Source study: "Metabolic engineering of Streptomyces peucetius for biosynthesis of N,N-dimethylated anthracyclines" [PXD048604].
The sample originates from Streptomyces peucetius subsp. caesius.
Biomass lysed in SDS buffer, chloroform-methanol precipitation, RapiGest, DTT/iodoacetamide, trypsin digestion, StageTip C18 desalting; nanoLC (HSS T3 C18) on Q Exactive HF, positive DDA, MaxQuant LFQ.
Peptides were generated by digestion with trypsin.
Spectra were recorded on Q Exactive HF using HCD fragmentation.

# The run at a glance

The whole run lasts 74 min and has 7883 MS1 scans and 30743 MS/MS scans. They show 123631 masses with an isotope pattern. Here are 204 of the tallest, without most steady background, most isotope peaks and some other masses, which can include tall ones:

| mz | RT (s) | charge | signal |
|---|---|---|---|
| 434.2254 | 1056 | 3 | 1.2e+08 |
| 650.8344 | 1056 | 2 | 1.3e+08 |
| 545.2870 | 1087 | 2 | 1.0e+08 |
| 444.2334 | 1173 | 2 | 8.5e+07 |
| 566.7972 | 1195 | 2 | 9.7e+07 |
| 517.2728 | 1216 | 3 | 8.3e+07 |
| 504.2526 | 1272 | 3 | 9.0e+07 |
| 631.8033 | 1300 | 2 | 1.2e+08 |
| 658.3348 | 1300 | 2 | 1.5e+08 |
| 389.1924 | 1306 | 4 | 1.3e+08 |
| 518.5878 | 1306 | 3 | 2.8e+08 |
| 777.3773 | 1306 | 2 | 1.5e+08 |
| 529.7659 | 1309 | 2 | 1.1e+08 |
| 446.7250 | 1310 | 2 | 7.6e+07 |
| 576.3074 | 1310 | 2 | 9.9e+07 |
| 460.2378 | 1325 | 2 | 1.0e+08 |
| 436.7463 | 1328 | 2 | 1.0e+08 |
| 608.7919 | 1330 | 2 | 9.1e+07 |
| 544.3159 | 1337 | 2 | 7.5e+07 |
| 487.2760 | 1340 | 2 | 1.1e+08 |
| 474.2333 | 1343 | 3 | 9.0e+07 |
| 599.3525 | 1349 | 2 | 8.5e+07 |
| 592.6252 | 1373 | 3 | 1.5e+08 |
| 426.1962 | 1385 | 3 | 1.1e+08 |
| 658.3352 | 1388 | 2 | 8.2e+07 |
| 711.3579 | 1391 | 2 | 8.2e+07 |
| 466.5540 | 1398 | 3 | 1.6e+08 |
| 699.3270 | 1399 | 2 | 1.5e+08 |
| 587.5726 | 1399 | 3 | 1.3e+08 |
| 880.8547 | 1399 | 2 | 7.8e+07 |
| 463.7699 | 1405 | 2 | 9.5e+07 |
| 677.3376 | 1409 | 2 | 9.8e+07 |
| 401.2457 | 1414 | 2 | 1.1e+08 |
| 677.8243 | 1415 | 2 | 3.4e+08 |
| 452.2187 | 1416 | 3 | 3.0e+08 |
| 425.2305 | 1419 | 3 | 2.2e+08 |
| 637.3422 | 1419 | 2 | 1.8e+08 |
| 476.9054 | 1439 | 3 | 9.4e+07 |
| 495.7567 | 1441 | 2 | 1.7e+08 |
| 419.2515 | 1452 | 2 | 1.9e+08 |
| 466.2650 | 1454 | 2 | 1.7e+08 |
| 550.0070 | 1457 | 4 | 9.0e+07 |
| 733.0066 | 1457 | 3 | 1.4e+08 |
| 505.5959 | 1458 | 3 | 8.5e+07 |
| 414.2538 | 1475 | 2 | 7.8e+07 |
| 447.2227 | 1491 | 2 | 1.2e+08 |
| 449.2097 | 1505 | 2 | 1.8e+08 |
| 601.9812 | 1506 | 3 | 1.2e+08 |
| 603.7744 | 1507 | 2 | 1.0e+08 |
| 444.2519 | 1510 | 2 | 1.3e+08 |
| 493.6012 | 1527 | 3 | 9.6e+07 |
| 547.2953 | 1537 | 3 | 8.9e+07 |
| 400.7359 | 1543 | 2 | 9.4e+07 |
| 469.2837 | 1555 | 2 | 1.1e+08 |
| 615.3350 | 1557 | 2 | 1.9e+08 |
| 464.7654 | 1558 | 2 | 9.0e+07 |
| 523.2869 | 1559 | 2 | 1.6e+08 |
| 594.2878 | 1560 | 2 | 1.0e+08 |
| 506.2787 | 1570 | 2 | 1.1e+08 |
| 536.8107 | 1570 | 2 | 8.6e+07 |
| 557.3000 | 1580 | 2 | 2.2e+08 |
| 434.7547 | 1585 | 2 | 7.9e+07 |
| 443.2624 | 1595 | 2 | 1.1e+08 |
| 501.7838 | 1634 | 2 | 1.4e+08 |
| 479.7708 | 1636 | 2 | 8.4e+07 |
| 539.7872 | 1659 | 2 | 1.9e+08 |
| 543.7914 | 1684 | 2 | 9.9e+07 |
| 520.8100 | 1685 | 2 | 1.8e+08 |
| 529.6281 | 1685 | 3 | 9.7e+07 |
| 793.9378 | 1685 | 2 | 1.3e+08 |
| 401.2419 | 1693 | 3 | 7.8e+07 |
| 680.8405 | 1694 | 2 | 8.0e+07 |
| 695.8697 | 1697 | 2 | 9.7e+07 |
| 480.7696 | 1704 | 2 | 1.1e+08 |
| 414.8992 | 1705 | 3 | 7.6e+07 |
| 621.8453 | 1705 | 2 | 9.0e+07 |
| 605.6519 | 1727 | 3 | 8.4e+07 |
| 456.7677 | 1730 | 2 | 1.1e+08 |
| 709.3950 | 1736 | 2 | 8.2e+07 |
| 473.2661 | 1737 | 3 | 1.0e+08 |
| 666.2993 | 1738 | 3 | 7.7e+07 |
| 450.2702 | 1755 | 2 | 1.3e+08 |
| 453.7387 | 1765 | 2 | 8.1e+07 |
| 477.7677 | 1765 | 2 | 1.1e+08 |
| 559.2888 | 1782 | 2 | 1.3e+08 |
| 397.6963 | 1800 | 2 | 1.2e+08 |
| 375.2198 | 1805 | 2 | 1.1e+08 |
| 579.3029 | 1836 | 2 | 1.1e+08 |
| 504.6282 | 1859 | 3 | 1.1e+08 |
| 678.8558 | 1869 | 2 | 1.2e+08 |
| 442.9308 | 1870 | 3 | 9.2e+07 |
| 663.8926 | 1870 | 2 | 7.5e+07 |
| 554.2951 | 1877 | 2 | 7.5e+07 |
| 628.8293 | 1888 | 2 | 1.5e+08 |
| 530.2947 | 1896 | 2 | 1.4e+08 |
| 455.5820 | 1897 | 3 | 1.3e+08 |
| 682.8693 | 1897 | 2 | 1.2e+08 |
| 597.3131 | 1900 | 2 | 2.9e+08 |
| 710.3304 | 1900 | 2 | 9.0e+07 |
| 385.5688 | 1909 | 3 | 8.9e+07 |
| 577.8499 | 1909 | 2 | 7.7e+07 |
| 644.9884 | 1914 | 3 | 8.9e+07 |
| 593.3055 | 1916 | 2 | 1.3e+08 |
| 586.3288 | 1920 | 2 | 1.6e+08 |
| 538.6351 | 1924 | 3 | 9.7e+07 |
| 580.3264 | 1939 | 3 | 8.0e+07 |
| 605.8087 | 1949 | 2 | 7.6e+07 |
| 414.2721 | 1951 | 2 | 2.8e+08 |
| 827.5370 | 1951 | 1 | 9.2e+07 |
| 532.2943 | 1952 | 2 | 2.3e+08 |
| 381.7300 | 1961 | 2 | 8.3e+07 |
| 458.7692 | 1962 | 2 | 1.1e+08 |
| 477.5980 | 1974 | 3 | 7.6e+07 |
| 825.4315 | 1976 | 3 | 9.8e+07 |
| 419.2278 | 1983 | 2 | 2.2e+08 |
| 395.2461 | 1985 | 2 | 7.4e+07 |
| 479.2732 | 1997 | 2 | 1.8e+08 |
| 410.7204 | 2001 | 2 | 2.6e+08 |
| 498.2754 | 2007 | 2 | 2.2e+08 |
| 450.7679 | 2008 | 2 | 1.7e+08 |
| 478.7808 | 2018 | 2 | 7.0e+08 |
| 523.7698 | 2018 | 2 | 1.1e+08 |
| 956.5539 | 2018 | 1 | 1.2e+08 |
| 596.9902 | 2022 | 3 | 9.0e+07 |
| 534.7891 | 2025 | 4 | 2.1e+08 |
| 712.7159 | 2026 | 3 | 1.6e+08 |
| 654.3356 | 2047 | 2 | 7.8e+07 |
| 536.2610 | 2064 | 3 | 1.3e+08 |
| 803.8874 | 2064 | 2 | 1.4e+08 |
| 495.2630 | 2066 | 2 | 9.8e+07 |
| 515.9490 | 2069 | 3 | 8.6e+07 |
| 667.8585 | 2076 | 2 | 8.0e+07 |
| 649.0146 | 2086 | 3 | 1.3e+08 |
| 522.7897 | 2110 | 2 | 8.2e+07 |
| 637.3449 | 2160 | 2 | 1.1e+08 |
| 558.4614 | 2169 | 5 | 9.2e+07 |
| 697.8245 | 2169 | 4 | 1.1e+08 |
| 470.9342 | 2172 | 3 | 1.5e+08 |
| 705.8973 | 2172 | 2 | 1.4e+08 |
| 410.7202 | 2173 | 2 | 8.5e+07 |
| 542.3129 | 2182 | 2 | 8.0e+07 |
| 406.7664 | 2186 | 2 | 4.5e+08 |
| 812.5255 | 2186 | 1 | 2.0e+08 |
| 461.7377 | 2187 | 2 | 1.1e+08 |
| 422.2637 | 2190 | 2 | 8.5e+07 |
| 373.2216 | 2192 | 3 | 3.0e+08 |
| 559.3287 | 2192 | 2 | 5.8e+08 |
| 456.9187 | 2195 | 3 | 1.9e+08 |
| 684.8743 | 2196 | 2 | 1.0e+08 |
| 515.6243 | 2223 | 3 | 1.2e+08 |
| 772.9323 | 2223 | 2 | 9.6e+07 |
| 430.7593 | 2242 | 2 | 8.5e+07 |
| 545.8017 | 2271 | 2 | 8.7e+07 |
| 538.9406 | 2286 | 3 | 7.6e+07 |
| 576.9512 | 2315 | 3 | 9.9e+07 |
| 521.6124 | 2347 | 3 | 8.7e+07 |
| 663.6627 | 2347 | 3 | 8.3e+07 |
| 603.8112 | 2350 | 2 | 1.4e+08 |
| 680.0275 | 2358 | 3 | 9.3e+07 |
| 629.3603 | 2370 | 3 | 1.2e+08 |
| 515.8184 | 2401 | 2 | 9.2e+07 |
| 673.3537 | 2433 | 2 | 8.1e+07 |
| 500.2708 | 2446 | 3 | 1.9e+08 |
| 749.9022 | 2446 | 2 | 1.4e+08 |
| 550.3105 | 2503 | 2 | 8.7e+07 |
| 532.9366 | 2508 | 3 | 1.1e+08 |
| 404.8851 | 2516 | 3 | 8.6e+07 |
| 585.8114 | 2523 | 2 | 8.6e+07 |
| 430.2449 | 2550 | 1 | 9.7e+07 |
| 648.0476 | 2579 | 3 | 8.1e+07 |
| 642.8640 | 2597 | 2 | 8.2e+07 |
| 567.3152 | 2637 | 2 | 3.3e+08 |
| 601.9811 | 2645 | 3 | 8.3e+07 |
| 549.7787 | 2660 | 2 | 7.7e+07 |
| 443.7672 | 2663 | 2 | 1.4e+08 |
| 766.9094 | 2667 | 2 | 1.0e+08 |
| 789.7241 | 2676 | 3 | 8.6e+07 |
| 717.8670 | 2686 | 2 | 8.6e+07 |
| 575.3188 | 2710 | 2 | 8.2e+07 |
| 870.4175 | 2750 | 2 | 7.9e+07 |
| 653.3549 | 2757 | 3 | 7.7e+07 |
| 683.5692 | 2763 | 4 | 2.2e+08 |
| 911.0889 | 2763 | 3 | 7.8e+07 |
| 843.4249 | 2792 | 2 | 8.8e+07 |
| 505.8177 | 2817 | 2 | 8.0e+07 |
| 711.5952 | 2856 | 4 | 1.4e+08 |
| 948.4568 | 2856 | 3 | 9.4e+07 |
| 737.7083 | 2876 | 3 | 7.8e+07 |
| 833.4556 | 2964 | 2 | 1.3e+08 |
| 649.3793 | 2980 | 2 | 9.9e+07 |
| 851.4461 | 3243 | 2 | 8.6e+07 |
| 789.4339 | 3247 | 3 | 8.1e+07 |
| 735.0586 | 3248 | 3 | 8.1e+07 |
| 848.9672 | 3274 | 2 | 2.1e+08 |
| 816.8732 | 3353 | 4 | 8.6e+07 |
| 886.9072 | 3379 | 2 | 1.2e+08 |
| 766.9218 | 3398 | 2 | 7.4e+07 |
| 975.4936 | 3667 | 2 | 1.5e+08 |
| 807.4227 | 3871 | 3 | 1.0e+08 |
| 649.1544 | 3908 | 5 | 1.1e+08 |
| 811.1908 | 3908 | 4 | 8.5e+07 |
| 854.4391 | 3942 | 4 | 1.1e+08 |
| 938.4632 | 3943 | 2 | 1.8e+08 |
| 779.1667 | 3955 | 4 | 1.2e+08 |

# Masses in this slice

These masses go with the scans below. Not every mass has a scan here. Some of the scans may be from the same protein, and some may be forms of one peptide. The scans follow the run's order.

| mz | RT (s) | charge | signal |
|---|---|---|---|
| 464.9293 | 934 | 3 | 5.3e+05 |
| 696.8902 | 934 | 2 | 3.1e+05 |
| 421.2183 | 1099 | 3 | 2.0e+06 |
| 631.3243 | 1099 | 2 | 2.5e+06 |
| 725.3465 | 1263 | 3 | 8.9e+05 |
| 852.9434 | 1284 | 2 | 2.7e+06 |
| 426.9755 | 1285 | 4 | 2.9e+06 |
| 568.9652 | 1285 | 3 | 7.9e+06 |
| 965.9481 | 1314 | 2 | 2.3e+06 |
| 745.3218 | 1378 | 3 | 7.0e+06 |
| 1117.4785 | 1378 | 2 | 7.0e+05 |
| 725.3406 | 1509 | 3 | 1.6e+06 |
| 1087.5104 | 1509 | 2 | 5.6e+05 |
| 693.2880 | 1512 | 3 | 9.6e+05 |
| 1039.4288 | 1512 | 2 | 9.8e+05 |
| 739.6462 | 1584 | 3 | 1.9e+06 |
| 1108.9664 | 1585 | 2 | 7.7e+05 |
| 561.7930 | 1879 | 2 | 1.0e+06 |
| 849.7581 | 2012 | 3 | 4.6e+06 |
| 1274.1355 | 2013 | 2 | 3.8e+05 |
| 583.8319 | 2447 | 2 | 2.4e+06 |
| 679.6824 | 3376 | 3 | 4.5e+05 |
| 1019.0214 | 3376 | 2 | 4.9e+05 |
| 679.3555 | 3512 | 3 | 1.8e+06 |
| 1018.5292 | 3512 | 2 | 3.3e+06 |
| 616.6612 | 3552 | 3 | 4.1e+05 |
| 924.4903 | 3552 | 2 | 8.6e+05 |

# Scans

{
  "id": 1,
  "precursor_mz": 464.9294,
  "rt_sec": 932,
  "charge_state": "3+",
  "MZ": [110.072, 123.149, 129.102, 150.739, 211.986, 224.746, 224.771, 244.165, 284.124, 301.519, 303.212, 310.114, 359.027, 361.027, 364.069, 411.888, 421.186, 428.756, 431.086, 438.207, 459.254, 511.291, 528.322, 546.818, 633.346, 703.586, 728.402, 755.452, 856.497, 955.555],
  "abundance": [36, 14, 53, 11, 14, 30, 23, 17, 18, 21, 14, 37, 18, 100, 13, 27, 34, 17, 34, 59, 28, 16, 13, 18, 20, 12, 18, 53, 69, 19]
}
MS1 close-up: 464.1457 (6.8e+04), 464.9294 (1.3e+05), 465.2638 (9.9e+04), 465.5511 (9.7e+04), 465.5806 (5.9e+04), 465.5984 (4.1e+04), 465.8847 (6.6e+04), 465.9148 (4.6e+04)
Ions assigned: 244.165: y2, 528.322: y4, 755.452: y7, 856.497: y8, 428.756: y8++, 955.555: y9, 546.818: y10++, 438.207: b4, 129.102: y1-H2O, 511.291: y4-NH3, 284.124: b3-NH3, 421.186: b4-NH3, 459.254: prec-NH3+++, 310.114: internal GDH, 110.072: imm H
Call: KGDHVTGAVRQPK
Est. probability: 0.99
Protein: Transcription termination factor Rho (rho, A0ABY6IBZ3)

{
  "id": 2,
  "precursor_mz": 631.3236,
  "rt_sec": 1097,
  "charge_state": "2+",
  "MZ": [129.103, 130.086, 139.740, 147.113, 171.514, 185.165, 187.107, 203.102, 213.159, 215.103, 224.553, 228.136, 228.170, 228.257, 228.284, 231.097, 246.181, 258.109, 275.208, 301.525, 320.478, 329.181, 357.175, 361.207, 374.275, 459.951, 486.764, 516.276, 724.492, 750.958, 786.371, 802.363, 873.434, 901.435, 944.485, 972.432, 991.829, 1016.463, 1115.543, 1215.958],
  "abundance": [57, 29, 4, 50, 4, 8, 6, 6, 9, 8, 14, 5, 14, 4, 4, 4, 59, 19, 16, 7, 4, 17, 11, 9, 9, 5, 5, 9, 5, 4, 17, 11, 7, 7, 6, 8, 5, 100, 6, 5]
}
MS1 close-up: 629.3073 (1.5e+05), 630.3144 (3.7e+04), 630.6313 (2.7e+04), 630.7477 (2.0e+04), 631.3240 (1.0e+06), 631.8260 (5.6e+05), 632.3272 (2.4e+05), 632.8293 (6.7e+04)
Ions assigned: 147.113: y1, 246.181: y2, 361.207: y3, 516.276: y10++, 231.097: b2, 802.363: b8, 901.435: b9, 1016.463: b10, 129.103: y1-H2O, 130.086: y1-NH3, 228.170: y2-H2O, 203.102: a2, 187.107: internal VD-CO, 215.103: internal VD
Call: TEARGDTAVDVK
Est. probability: 0.90
Protein: Transcription termination factor Rho (rho, A0ABY6IBZ3)

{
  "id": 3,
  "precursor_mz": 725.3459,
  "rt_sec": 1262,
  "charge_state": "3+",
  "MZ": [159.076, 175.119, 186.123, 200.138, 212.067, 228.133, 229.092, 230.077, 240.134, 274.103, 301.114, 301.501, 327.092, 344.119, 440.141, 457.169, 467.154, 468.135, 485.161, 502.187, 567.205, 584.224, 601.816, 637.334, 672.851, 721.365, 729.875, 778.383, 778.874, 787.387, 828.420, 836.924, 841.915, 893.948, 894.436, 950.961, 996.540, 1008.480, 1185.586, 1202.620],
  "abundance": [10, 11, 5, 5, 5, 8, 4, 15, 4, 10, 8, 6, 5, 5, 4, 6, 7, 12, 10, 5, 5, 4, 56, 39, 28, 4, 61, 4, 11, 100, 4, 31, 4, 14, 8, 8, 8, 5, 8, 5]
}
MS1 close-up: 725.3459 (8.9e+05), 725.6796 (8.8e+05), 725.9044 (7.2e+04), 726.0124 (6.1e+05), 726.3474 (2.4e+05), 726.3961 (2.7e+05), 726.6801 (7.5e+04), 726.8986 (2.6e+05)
Ions assigned: 175.119: y1, 1202.620: y13, 601.816: y13++, 637.334: y14++, 672.851: y15++, 729.875: y16++, 787.387: y17++, 836.924: y18++, 893.948: y19++, 950.961: y20++, 1008.480: y21++, 159.076: b2, 274.103: b3, 502.187: b5, 1185.586: y13-NH3, 721.365: y16-NH3++, 778.383: y17-H2O++, 778.874: y17-NH3++, 485.161: b5-NH3, 584.224: b6-NH3, 229.092: internal NN, 230.077: internal DN, 240.134: internal AAP, 301.114: internal ADN, 344.119: internal DNN
Call: SADNNVDNAAPAAGAASGTTSRR
Est. probability: 0.90
Protein: Transcription termination factor Rho (rho, A0ABY6IBZ3)

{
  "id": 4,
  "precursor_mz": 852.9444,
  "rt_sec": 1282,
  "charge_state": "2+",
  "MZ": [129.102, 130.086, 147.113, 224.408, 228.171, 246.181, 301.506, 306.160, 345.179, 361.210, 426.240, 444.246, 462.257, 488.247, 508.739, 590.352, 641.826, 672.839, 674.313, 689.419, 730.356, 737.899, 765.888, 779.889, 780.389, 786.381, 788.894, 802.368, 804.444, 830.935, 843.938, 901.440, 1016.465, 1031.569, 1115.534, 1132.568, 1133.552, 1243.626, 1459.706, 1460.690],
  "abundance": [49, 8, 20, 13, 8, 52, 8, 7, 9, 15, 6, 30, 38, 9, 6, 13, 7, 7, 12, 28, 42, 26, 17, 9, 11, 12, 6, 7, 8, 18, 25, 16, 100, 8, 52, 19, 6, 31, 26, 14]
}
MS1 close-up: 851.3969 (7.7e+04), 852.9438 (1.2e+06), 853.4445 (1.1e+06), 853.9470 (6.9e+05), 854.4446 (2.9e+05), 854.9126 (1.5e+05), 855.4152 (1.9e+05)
Against scan 2, the neutral mass is about 443.24 Da heavier. Recurring here: scan 2's b8, b9, b10, y1, y2 and y3. Shifted by that mass, divided by the ion's charge: scan 2's y10++ to 737.899 (y14++ here).
Ions assigned: 147.113: y1, 246.181: y2, 361.210: y3, 462.257: y4, 590.352: y5, 689.419: y6, 804.444: y7, 737.899: y14++, 802.368: b8, 901.440: b9, 1016.465: b10, 508.739: b10++, 1115.534: b11, 1243.626: b12, 672.839: b13++, 1459.706: b14, 730.356: b14++, 779.889: b15++, 129.102: y1-H2O, 130.086: y1-NH3, 228.171: y2-H2O, 444.246: y4-H2O, 843.938: prec-H2O++, 345.179: internal KTD, 780.389: b15++ iso1
Call: TEARGDTAVDVKTDVK
Est. probability: 0.99
Protein: Transcription termination factor Rho (rho, A0ABY6IBZ3)

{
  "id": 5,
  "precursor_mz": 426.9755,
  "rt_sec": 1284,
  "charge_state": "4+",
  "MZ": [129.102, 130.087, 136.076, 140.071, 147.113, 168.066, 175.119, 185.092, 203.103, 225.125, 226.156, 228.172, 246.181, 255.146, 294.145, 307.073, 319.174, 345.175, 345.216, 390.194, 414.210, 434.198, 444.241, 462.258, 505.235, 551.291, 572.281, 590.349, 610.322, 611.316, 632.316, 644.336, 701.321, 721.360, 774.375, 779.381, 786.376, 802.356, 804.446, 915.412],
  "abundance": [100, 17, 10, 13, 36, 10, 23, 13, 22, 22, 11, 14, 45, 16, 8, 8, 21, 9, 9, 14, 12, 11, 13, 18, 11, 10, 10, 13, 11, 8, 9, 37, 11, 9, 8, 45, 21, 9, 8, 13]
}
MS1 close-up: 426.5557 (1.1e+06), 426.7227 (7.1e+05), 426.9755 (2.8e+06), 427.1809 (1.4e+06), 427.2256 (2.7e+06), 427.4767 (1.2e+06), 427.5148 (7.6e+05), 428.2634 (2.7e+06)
Same neutral mass as scan 4, in a different charge state and at about the same time. Recurring here: scan 4's b8, y1, y2, y4, y5 and y7.
Ions assigned: 147.113: y1, 246.181: y2, 462.258: y4, 590.349: y5, 345.216: y6++, 804.446: y7, 802.356: b8, 129.102: y1-H2O, 130.087: y1-NH3, 228.172: y2-H2O, 444.241: y4-H2O, 721.360: b14-H2O++, 203.103: a2, 774.375: a8, 345.175: internal KTD, 414.210: internal EARG
Call: TEARGDTAVDVKTDVK
Est. probability: 0.90
Protein: Transcription termination factor Rho (rho, A0ABY6IBZ3)

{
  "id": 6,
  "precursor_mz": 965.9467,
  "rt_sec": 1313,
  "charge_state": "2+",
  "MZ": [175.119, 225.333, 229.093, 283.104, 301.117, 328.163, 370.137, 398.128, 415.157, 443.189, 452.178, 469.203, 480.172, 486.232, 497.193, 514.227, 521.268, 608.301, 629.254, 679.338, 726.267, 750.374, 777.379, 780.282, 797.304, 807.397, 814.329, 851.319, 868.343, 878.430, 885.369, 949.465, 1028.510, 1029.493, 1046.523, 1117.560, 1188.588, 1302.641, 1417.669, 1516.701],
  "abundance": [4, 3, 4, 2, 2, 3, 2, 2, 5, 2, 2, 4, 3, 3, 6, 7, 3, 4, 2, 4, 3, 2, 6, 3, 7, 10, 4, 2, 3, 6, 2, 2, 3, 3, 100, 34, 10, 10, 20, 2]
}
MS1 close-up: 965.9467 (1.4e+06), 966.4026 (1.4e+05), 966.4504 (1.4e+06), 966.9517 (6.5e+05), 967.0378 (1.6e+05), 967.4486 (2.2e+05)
Ions assigned: 175.119: y1, 521.268: y5, 608.301: y6, 679.338: y7, 750.374: y8, 807.397: y9, 878.430: y10, 949.465: y11, 1046.523: y12, 1117.560: y13, 1188.588: y14, 1302.641: y15, 1417.669: y16, 301.117: b3, 415.157: b4, 514.227: b5, 629.254: b6, 814.329: b8, 885.369: b9, 1028.510: y12-H2O, 1029.493: y12-NH3, 283.104: b3-H2O, 398.128: b4-NH3, 726.267: b7-NH3, 797.304: b8-NH3, 868.343: b9-NH3, 486.232: a5, 229.093: internal NN, 328.163: internal NNV, 443.189: internal DNNV
Call: ADNNVDNAAPAAGAASGTTSR
Est. probability: 0.99
Protein: Transcription termination factor Rho (rho, A0ABY6IBZ3)

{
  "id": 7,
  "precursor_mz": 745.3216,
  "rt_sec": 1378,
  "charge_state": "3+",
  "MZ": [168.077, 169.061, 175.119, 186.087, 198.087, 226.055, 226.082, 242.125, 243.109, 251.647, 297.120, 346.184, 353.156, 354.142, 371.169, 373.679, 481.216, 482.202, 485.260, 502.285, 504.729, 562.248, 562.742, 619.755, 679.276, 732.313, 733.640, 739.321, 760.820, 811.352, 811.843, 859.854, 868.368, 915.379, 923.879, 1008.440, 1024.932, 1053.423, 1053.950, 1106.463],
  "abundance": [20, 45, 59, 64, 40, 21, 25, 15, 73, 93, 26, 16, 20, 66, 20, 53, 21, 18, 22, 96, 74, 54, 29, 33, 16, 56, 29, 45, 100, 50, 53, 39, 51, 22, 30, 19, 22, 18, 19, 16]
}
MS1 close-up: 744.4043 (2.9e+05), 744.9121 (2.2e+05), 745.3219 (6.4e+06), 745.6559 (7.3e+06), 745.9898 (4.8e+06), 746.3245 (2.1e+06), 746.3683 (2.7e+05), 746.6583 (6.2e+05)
Ions assigned: 175.119: y1, 502.285: y5, 251.647: y5++, 373.679: y7++, 1008.440: y9, 504.729: y9++, 562.248: y10++, 619.755: y11++, 732.313: y13++, 760.820: y14++, 811.352: y15++, 868.368: y16++, 1024.932: y19++, 186.087: b2, 243.109: b3, 371.169: b4, 485.260: y5-NH3, 1106.463: y10-NH3, 859.854: y16-NH3++, 923.879: y17-NH3++, 168.077: b2-H2O, 169.061: b2-NH3, 226.082: b3-NH3, 353.156: b4-H2O, 354.142: b4-NH3, 481.216: b5-H2O, 482.202: b5-NH3, 739.321: prec-H2O+++
Call: QGGQQNTGPQDDFDEDGGGRR
Est. probability: 0.99
Protein: Transcription termination factor Rho (rho, A0ABY6IBZ3)

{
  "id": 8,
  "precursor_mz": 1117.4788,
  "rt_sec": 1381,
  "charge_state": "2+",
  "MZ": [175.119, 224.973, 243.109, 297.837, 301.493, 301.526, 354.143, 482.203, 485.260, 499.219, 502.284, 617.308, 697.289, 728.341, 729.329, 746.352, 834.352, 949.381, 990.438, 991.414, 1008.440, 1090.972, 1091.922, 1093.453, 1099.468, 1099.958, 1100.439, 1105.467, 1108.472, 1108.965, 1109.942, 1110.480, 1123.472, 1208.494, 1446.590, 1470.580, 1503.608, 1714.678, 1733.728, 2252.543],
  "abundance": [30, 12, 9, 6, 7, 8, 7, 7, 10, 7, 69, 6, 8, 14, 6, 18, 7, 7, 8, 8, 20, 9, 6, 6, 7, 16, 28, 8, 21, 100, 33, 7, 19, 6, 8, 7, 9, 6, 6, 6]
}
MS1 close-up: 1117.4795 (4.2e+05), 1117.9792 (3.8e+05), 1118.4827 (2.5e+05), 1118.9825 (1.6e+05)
The same neutral mass as scan 7, at another charge and at about the same time. The peaks in common include that scan's b3, y1, y5 and y9.
Ions assigned: 175.119: y1, 502.284: y5, 617.308: y6, 746.352: y7, 1008.440: y9, 1123.472: y10, 243.109: b3, 499.219: b5, 485.260: y5-NH3, 728.341: y7-H2O, 729.329: y7-NH3, 990.438: y9-H2O, 991.414: y9-NH3, 1105.467: y10-H2O, 1446.590: y13-NH3, 1503.608: y14-NH3, 354.143: b4-NH3, 482.203: b5-NH3, 697.289: b7-NH3, 1093.453: b11-H2O, 1208.494: b12-H2O, 1470.580: b14-H2O, 1714.678: b16-H2O, 1108.472: prec-H2O++, 1108.965: prec-NH3++
Call: QGGQQNTGPQDDFDEDGGGRR
Est. probability: 0.90
Protein: Transcription termination factor Rho (rho, A0ABY6IBZ3)

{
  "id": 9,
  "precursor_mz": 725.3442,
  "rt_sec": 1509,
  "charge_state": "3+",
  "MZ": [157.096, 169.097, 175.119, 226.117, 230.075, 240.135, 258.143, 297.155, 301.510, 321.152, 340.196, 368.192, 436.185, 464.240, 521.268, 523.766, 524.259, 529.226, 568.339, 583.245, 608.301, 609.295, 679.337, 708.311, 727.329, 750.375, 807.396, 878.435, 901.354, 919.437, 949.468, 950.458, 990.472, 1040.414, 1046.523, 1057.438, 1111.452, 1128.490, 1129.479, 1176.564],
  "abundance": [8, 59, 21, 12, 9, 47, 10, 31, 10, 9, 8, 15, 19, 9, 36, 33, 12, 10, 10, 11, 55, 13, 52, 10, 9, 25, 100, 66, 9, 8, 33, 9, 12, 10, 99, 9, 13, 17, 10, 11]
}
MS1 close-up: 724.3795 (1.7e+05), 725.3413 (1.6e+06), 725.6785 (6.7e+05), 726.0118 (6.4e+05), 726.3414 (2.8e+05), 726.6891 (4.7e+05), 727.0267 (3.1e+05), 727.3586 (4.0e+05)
Against scan 6, the neutral mass is about 243.13 Da heavier. Shared peaks include that scan's y5, y6, y7, y8, y9, y10, y11 and y12. Shifted by that mass: that scan's b9 to 1128.490 (b12 here).
Ions assigned: 175.119: y1, 521.268: y5, 608.301: y6, 679.337: y7, 750.375: y8, 807.396: y9, 878.435: y10, 949.468: y11, 1046.523: y12, 523.766: y12++, 157.096: b2, 1128.490: b12, 226.117: b3-H2O, 297.155: b4-H2O, 169.097: internal AP, 230.075: internal DN, 240.135: internal AAP, 258.143: internal VSA, 368.192: internal PAAGA
Call: GVSADNNVDNAAPAAGAASGTTSR
Est. probability: 0.99
Protein: Transcription termination factor Rho (rho, A0ABY6IBZ3)

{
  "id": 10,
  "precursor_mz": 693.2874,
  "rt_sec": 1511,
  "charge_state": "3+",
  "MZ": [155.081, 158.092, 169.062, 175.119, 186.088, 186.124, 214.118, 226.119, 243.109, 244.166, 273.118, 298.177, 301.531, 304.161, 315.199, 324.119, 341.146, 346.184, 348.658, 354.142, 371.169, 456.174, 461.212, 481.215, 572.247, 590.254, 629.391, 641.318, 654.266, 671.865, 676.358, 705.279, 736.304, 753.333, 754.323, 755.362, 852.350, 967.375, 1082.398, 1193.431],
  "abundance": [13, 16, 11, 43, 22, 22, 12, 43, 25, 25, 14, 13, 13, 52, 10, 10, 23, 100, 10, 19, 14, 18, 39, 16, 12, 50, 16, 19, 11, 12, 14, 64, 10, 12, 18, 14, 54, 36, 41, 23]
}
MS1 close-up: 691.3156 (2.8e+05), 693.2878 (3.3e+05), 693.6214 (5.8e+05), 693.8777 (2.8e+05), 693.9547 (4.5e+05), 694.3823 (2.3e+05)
Against scan 7, the neutral mass is about 156.10 Da lighter. The peaks in common include that scan's b2, b3, b4 and y1. Shifted by that mass, divided by the ion's charge: scan 7's y5 to 346.184 (y4 here), y9 to 852.350 (y8 here), y13++ to 654.266 (y12++ here).
Ions assigned: 175.119: y1, 346.184: y4, 461.212: y5, 590.254: y6, 705.279: y7, 852.350: y8, 967.375: y9, 1082.398: y10, 654.266: y12++, 186.088: b2, 243.109: b3, 371.169: b4, 572.247: y6-H2O, 1193.431: y11-NH3, 169.062: b2-NH3, 354.142: b4-NH3, 481.215: b5-H2O, 753.333: b8-H2O, 158.092: a2, 155.081: internal GP, 226.119: internal PQ, 273.118: internal NTG, 341.146: internal PQD, 456.174: internal PQDD
Call: QGGQQNTGPQDDFDEDGGGR
Est. probability: 0.99
Protein: Transcription termination factor Rho (rho, A0ABY6IBZ3)

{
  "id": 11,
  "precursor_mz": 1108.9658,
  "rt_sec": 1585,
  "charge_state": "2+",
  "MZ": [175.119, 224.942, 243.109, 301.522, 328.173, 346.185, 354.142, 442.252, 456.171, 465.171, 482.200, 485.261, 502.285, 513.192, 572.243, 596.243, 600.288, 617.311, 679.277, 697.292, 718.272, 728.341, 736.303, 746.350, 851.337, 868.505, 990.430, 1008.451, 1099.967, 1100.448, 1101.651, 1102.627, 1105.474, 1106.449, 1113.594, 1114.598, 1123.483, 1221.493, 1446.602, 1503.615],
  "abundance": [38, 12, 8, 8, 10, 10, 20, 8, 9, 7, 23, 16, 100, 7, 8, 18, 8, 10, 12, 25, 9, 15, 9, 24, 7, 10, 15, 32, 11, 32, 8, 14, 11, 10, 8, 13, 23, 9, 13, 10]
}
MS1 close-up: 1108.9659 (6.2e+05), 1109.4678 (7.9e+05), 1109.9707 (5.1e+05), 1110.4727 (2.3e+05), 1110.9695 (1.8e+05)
Compared with scan 7, this peptide measures about 17.03 Da lighter. The peaks in common include that scan's y1, y5 and y9. Shifted by that mass: scan 7's b4 to 354.142.
Ions assigned: 175.119: y1, 502.285: y5, 617.311: y6, 746.350: y7, 1008.451: y9, 1123.483: y10, 354.142: b4, 482.200: b5, 596.243: b6, 697.292: b7, 485.261: y5-NH3, 600.288: y6-NH3, 728.341: y7-H2O, 1105.474: y10-H2O, 1106.449: y10-NH3, 1446.602: y13-NH3, 1503.615: y14-NH3, 465.171: b5-NH3, 679.277: b7-H2O, 736.303: b8-H2O, 1099.967: prec-H2O++, 1100.448: prec-NH3++, 243.109: internal QN, 328.173: internal GGGR, 456.171: internal PQDD, 718.272: internal PQDDFD
Call: [Gln->pyro-Glu]-QGGQQNTGPQDDFDEDGGGRR
Est. probability: 0.99
Protein: Transcription termination factor Rho (rho, A0ABY6IBZ3)

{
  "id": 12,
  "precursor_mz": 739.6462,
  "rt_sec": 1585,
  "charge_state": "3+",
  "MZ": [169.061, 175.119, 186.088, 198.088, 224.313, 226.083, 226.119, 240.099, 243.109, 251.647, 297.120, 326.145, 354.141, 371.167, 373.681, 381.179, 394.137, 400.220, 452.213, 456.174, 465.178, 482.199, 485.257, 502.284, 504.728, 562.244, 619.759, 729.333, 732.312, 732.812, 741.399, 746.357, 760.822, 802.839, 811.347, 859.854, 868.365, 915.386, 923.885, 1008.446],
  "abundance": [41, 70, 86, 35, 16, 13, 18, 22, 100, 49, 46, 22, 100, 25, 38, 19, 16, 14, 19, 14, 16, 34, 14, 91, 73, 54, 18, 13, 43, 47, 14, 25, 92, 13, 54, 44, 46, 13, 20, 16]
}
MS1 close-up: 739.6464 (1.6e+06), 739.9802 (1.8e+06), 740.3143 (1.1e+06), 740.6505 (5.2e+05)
The same neutral mass as scan 11, at another charge and at about the same time. Shared peaks include that scan's b4, b5, y1, y5, y7 and y9.
Ions assigned: 175.119: y1, 502.284: y5, 251.647: y5++, 746.357: y7, 373.681: y7++, 1008.446: y9, 504.728: y9++, 562.244: y10++, 619.759: y11++, 732.312: y13++, 760.822: y14++, 811.347: y15++, 868.365: y16++, 169.061: b2, 226.083: b3, 354.141: b4, 482.199: b5, 485.257: y5-NH3, 729.333: y7-NH3, 802.839: y15-NH3++, 859.854: y16-NH3++, 923.885: y17-NH3++, 465.178: b5-NH3, 198.088: a3, 326.145: a4, 186.088: internal GQ, 226.119: internal PQ, 243.109: internal QN, 371.167: internal QQN, 456.174: internal PQDD, 732.812: y13++ iso1
Call: [Gln->pyro-Glu]-QGGQQNTGPQDDFDEDGGGRR
Est. probability: 0.99
Protein: Transcription termination factor Rho (rho, A0ABY6IBZ3)

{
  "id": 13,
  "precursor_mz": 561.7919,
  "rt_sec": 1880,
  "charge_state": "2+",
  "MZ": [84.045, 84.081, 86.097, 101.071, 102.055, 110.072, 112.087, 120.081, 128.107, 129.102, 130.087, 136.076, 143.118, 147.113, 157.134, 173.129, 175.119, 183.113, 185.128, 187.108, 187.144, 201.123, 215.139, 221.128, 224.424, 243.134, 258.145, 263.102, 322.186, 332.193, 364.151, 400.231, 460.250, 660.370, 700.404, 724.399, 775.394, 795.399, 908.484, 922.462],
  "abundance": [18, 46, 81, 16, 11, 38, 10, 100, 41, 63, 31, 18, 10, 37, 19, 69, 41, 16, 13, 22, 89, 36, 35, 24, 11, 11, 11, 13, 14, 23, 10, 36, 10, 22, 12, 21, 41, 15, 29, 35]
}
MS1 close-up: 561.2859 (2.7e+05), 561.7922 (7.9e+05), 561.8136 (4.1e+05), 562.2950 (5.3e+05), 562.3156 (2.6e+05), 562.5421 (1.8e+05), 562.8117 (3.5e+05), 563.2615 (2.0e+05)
Ions assigned: 147.113: y1, 332.193: y3, 460.250: y4, 660.370: y6, 775.394: y7, 922.462: y8, 201.123: b2, 129.102: y1-H2O, 130.087: y1-NH3, 258.145: y2-NH3, 183.113: b2-H2O, 173.129: a2, 364.151: internal TFD, 84.045: imm Q-NH3, 84.081: imm K-NH3, 101.071: imm Q, 120.081: imm F
Call: VTFDVTQGQK
Est. probability: 0.90
Protein: Cold-shock protein (OGH68_08765, A0ABY6I3K5)

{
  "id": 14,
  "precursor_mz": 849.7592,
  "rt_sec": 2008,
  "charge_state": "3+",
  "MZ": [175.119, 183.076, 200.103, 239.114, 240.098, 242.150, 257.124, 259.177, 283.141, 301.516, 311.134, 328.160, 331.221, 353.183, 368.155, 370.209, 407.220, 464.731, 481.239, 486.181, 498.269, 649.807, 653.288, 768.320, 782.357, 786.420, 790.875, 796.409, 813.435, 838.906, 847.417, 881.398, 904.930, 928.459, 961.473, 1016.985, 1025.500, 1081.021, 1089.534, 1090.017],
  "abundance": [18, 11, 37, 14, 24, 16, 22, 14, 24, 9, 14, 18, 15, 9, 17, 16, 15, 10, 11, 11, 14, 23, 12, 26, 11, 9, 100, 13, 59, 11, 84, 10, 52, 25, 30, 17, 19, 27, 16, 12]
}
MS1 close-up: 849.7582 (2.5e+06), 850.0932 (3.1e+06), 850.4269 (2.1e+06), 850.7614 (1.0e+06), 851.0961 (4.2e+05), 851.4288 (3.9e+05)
Ions assigned: 175.119: y1, 331.221: y2, 813.435: y7, 407.220: y7++, 928.459: y8, 464.731: y8++, 649.807: y12++, 790.875: y15++, 847.417: y16++, 904.930: y17++, 961.473: y18++, 1025.500: y19++, 1089.534: y20++, 242.150: b3, 370.209: b4, 498.269: b5, 796.409: y7-NH3, 782.357: y15-NH3++, 838.906: y16-NH3++, 1016.985: y19-NH3++, 1081.021: y20-NH3++, 353.183: b4-NH3, 481.239: b5-NH3, 200.103: internal AQ, 257.124: internal QQ, 283.141: internal PGQ, 328.160: internal AQQ, 486.181: internal PASDD
Call: AVAQQQIDIPGQPASDDQPAGERR
Est. probability: 0.98
Protein: Transcription termination factor Rho (rho, A0ABY6IBZ3)

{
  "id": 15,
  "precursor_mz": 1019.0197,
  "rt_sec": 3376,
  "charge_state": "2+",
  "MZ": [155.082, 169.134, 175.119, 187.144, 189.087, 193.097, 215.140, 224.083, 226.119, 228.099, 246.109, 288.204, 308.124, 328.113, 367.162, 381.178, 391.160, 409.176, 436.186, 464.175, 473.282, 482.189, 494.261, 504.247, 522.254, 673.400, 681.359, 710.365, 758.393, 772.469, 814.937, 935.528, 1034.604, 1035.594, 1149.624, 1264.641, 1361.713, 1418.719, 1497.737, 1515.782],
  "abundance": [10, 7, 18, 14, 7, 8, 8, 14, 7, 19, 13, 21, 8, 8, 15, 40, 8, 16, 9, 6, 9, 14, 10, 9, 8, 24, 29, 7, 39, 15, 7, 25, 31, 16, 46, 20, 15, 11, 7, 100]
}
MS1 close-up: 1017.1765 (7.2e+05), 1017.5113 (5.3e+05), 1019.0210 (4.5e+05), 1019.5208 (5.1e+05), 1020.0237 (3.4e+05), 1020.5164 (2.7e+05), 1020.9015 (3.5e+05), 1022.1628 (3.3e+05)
Ions assigned: 175.119: y1, 473.282: y4, 673.400: y6, 772.469: y7, 935.528: y8, 1034.604: y9, 1149.624: y10, 1264.641: y11, 1361.713: y12, 681.359: y12++, 1418.719: y13, 1515.782: y14, 758.393: y14++, 814.937: y15++, 189.087: b2, 246.109: b3, 409.176: b4, 522.254: b5, 228.099: b3-H2O, 391.160: b4-H2O, 504.247: b5-H2O, 381.178: a4, 494.261: a5, 155.082: internal PG, 308.124: internal SGY, 328.113: internal PN[Deamidated]D, 367.162: internal PGPN[Deamidated], 482.189: internal PGPN[Deamidated]D
Call: TSGYLPGPN[Deamidated]DVYVSLAQVR
Est. probability: 0.99
Protein: Transcription termination factor Rho (rho, A0ABY6IBZ3)

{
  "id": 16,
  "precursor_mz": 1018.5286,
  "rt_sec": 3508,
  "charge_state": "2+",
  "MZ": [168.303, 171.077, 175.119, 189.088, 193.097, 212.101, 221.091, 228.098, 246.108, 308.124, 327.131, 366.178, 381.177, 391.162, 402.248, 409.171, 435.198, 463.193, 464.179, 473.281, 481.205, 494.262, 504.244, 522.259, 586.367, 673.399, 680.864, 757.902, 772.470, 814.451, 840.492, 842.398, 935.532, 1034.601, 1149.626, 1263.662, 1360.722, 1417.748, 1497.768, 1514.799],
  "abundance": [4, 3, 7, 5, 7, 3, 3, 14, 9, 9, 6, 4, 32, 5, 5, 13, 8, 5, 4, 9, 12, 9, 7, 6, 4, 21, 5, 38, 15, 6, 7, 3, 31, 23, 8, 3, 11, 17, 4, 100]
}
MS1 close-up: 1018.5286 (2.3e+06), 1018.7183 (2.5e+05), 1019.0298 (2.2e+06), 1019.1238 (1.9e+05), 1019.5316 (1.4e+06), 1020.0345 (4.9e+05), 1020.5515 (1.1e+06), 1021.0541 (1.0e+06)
Relative to scan 15, the neutral mass is about 0.98 Da lighter. The peaks in common include scan 15's b5, y1, y4, y6, y7, y8, y9 and y10. Shifted by that mass, divided by the ion's charge: scan 15's y11 to 1263.662, y12 to 1360.722, y12++ to 680.864, y13 to 1417.748, y14 to 1514.799.
Ions assigned: 175.119: y1, 402.248: y3, 473.281: y4, 586.367: y5, 673.399: y6, 772.470: y7, 935.532: y8, 1034.601: y9, 1149.626: y10, 1263.662: y11, 1360.722: y12, 680.864: y12++, 1417.748: y13, 1514.799: y14, 757.902: y14++, 814.451: y15++, 189.088: b2, 246.108: b3, 409.171: b4, 522.259: b5, 1497.768: y14-NH3, 171.077: b2-H2O, 228.098: b3-H2O, 391.162: b4-H2O, 504.244: b5-H2O, 381.177: a4, 494.262: a5, 193.097: internal GY-CO, 212.101: internal PN, 221.091: internal GY, 308.124: internal SGY, 327.131: internal PND, 366.178: internal PGPN, 481.205: internal PGPND
Call: TSGYLPGPNDVYVSLAQVR
Est. probability: 0.99
Protein: Transcription termination factor Rho (rho, A0ABY6IBZ3)

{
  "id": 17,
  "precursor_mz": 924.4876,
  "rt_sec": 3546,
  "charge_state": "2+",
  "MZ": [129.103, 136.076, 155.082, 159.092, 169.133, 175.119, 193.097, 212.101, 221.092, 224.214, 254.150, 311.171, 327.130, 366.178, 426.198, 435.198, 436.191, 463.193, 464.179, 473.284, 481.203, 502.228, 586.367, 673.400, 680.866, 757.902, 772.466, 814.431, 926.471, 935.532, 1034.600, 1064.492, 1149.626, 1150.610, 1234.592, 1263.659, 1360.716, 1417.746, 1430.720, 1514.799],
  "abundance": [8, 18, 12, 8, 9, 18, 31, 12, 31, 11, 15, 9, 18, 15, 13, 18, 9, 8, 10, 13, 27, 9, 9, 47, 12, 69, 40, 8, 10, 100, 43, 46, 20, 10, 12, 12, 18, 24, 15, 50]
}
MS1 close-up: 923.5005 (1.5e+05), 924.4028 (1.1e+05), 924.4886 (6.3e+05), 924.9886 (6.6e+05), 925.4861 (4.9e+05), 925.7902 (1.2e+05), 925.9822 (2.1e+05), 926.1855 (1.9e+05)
Compared with scan 16, this peptide measures about 188.08 Da lighter. The peaks in common include scan 16's y9, y10, y11, y12, y12++, y13, y14 and y14++. Moved by the same mass: scan 16's b4 to 221.092 (b2 here).
Ions assigned: 175.119: y1, 473.284: y4, 586.367: y5, 673.400: y6, 772.466: y7, 935.532: y8, 1034.600: y9, 1149.626: y10, 1263.659: y11, 1360.716: y12, 680.866: y12++, 1417.746: y13, 1514.799: y14, 757.902: y14++, 221.092: b2, 193.097: a2, 155.082: internal PG, 212.101: internal PN, 327.130: internal PND, 366.178: internal PGPN, 426.198: internal PNDV, 481.203: internal PGPND, 136.076: imm Y
Call: GYLPGPNDVYVSLAQVR
Est. probability: 0.99
Protein: Transcription termination factor Rho (rho, A0ABY6IBZ3)

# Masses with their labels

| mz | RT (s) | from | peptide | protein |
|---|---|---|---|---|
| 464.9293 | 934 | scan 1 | KGDHVTGAVRQPK | rho |
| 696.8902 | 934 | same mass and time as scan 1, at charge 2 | KGDHVTGAVRQPK | rho |
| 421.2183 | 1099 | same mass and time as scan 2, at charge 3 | TEARGDTAVDVK | rho |
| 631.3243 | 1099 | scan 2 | TEARGDTAVDVK | rho |
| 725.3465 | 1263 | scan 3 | SADNNVDNAAPAAGAASGTTSRR | rho |
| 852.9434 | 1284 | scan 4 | TEARGDTAVDVKTDVK | rho |
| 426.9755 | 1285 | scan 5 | TEARGDTAVDVKTDVK | rho |
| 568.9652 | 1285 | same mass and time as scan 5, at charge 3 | TEARGDTAVDVKTDVK | rho |
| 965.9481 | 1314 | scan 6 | ADNNVDNAAPAAGAASGTTSR | rho |
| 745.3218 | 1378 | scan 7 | QGGQQNTGPQDDFDEDGGGRR | rho |
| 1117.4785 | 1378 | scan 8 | QGGQQNTGPQDDFDEDGGGRR | rho |
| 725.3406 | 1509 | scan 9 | GVSADNNVDNAAPAAGAASGTTSR | rho |
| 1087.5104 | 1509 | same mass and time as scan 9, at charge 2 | GVSADNNVDNAAPAAGAASGTTSR | rho |
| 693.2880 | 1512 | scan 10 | QGGQQNTGPQDDFDEDGGGR | rho |
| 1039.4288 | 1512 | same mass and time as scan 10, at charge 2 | QGGQQNTGPQDDFDEDGGGR | rho |
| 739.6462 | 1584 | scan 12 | [Gln->pyro-Glu]-QGGQQNTGPQDDFDEDGGGRR | rho |
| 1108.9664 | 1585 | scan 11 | [Gln->pyro-Glu]-QGGQQNTGPQDDFDEDGGGRR | rho |
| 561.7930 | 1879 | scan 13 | VTFDVTQGQK | Cold-shock protein (A0ABY6I3K5) |
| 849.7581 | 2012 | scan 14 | AVAQQQIDIPGQPASDDQPAGERR | rho |
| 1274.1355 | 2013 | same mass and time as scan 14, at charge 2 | AVAQQQIDIPGQPASDDQPAGERR | rho |
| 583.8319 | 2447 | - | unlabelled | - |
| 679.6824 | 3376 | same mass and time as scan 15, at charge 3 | TSGYLPGPN[Deamidated]DVYVSLAQVR | rho |
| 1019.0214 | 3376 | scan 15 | TSGYLPGPN[Deamidated]DVYVSLAQVR | rho |
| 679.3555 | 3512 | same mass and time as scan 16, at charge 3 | TSGYLPGPNDVYVSLAQVR | rho |
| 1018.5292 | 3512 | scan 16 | TSGYLPGPNDVYVSLAQVR | rho |
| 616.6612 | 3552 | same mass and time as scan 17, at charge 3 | GYLPGPNDVYVSLAQVR | rho |
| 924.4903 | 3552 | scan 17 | GYLPGPNDVYVSLAQVR | rho |

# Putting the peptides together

- Scans 1, 2, 3, 4, 5, 6, 7, 8, 9, 10, 11, 12, 14, 15, 16 and 17: 11 peptides of Transcription termination factor Rho (rho, A0ABY6IBZ3). These scans cover residues 9-33, 133-156, 171-186, 258-278, 327-345 and 351-363 of its 686 residues.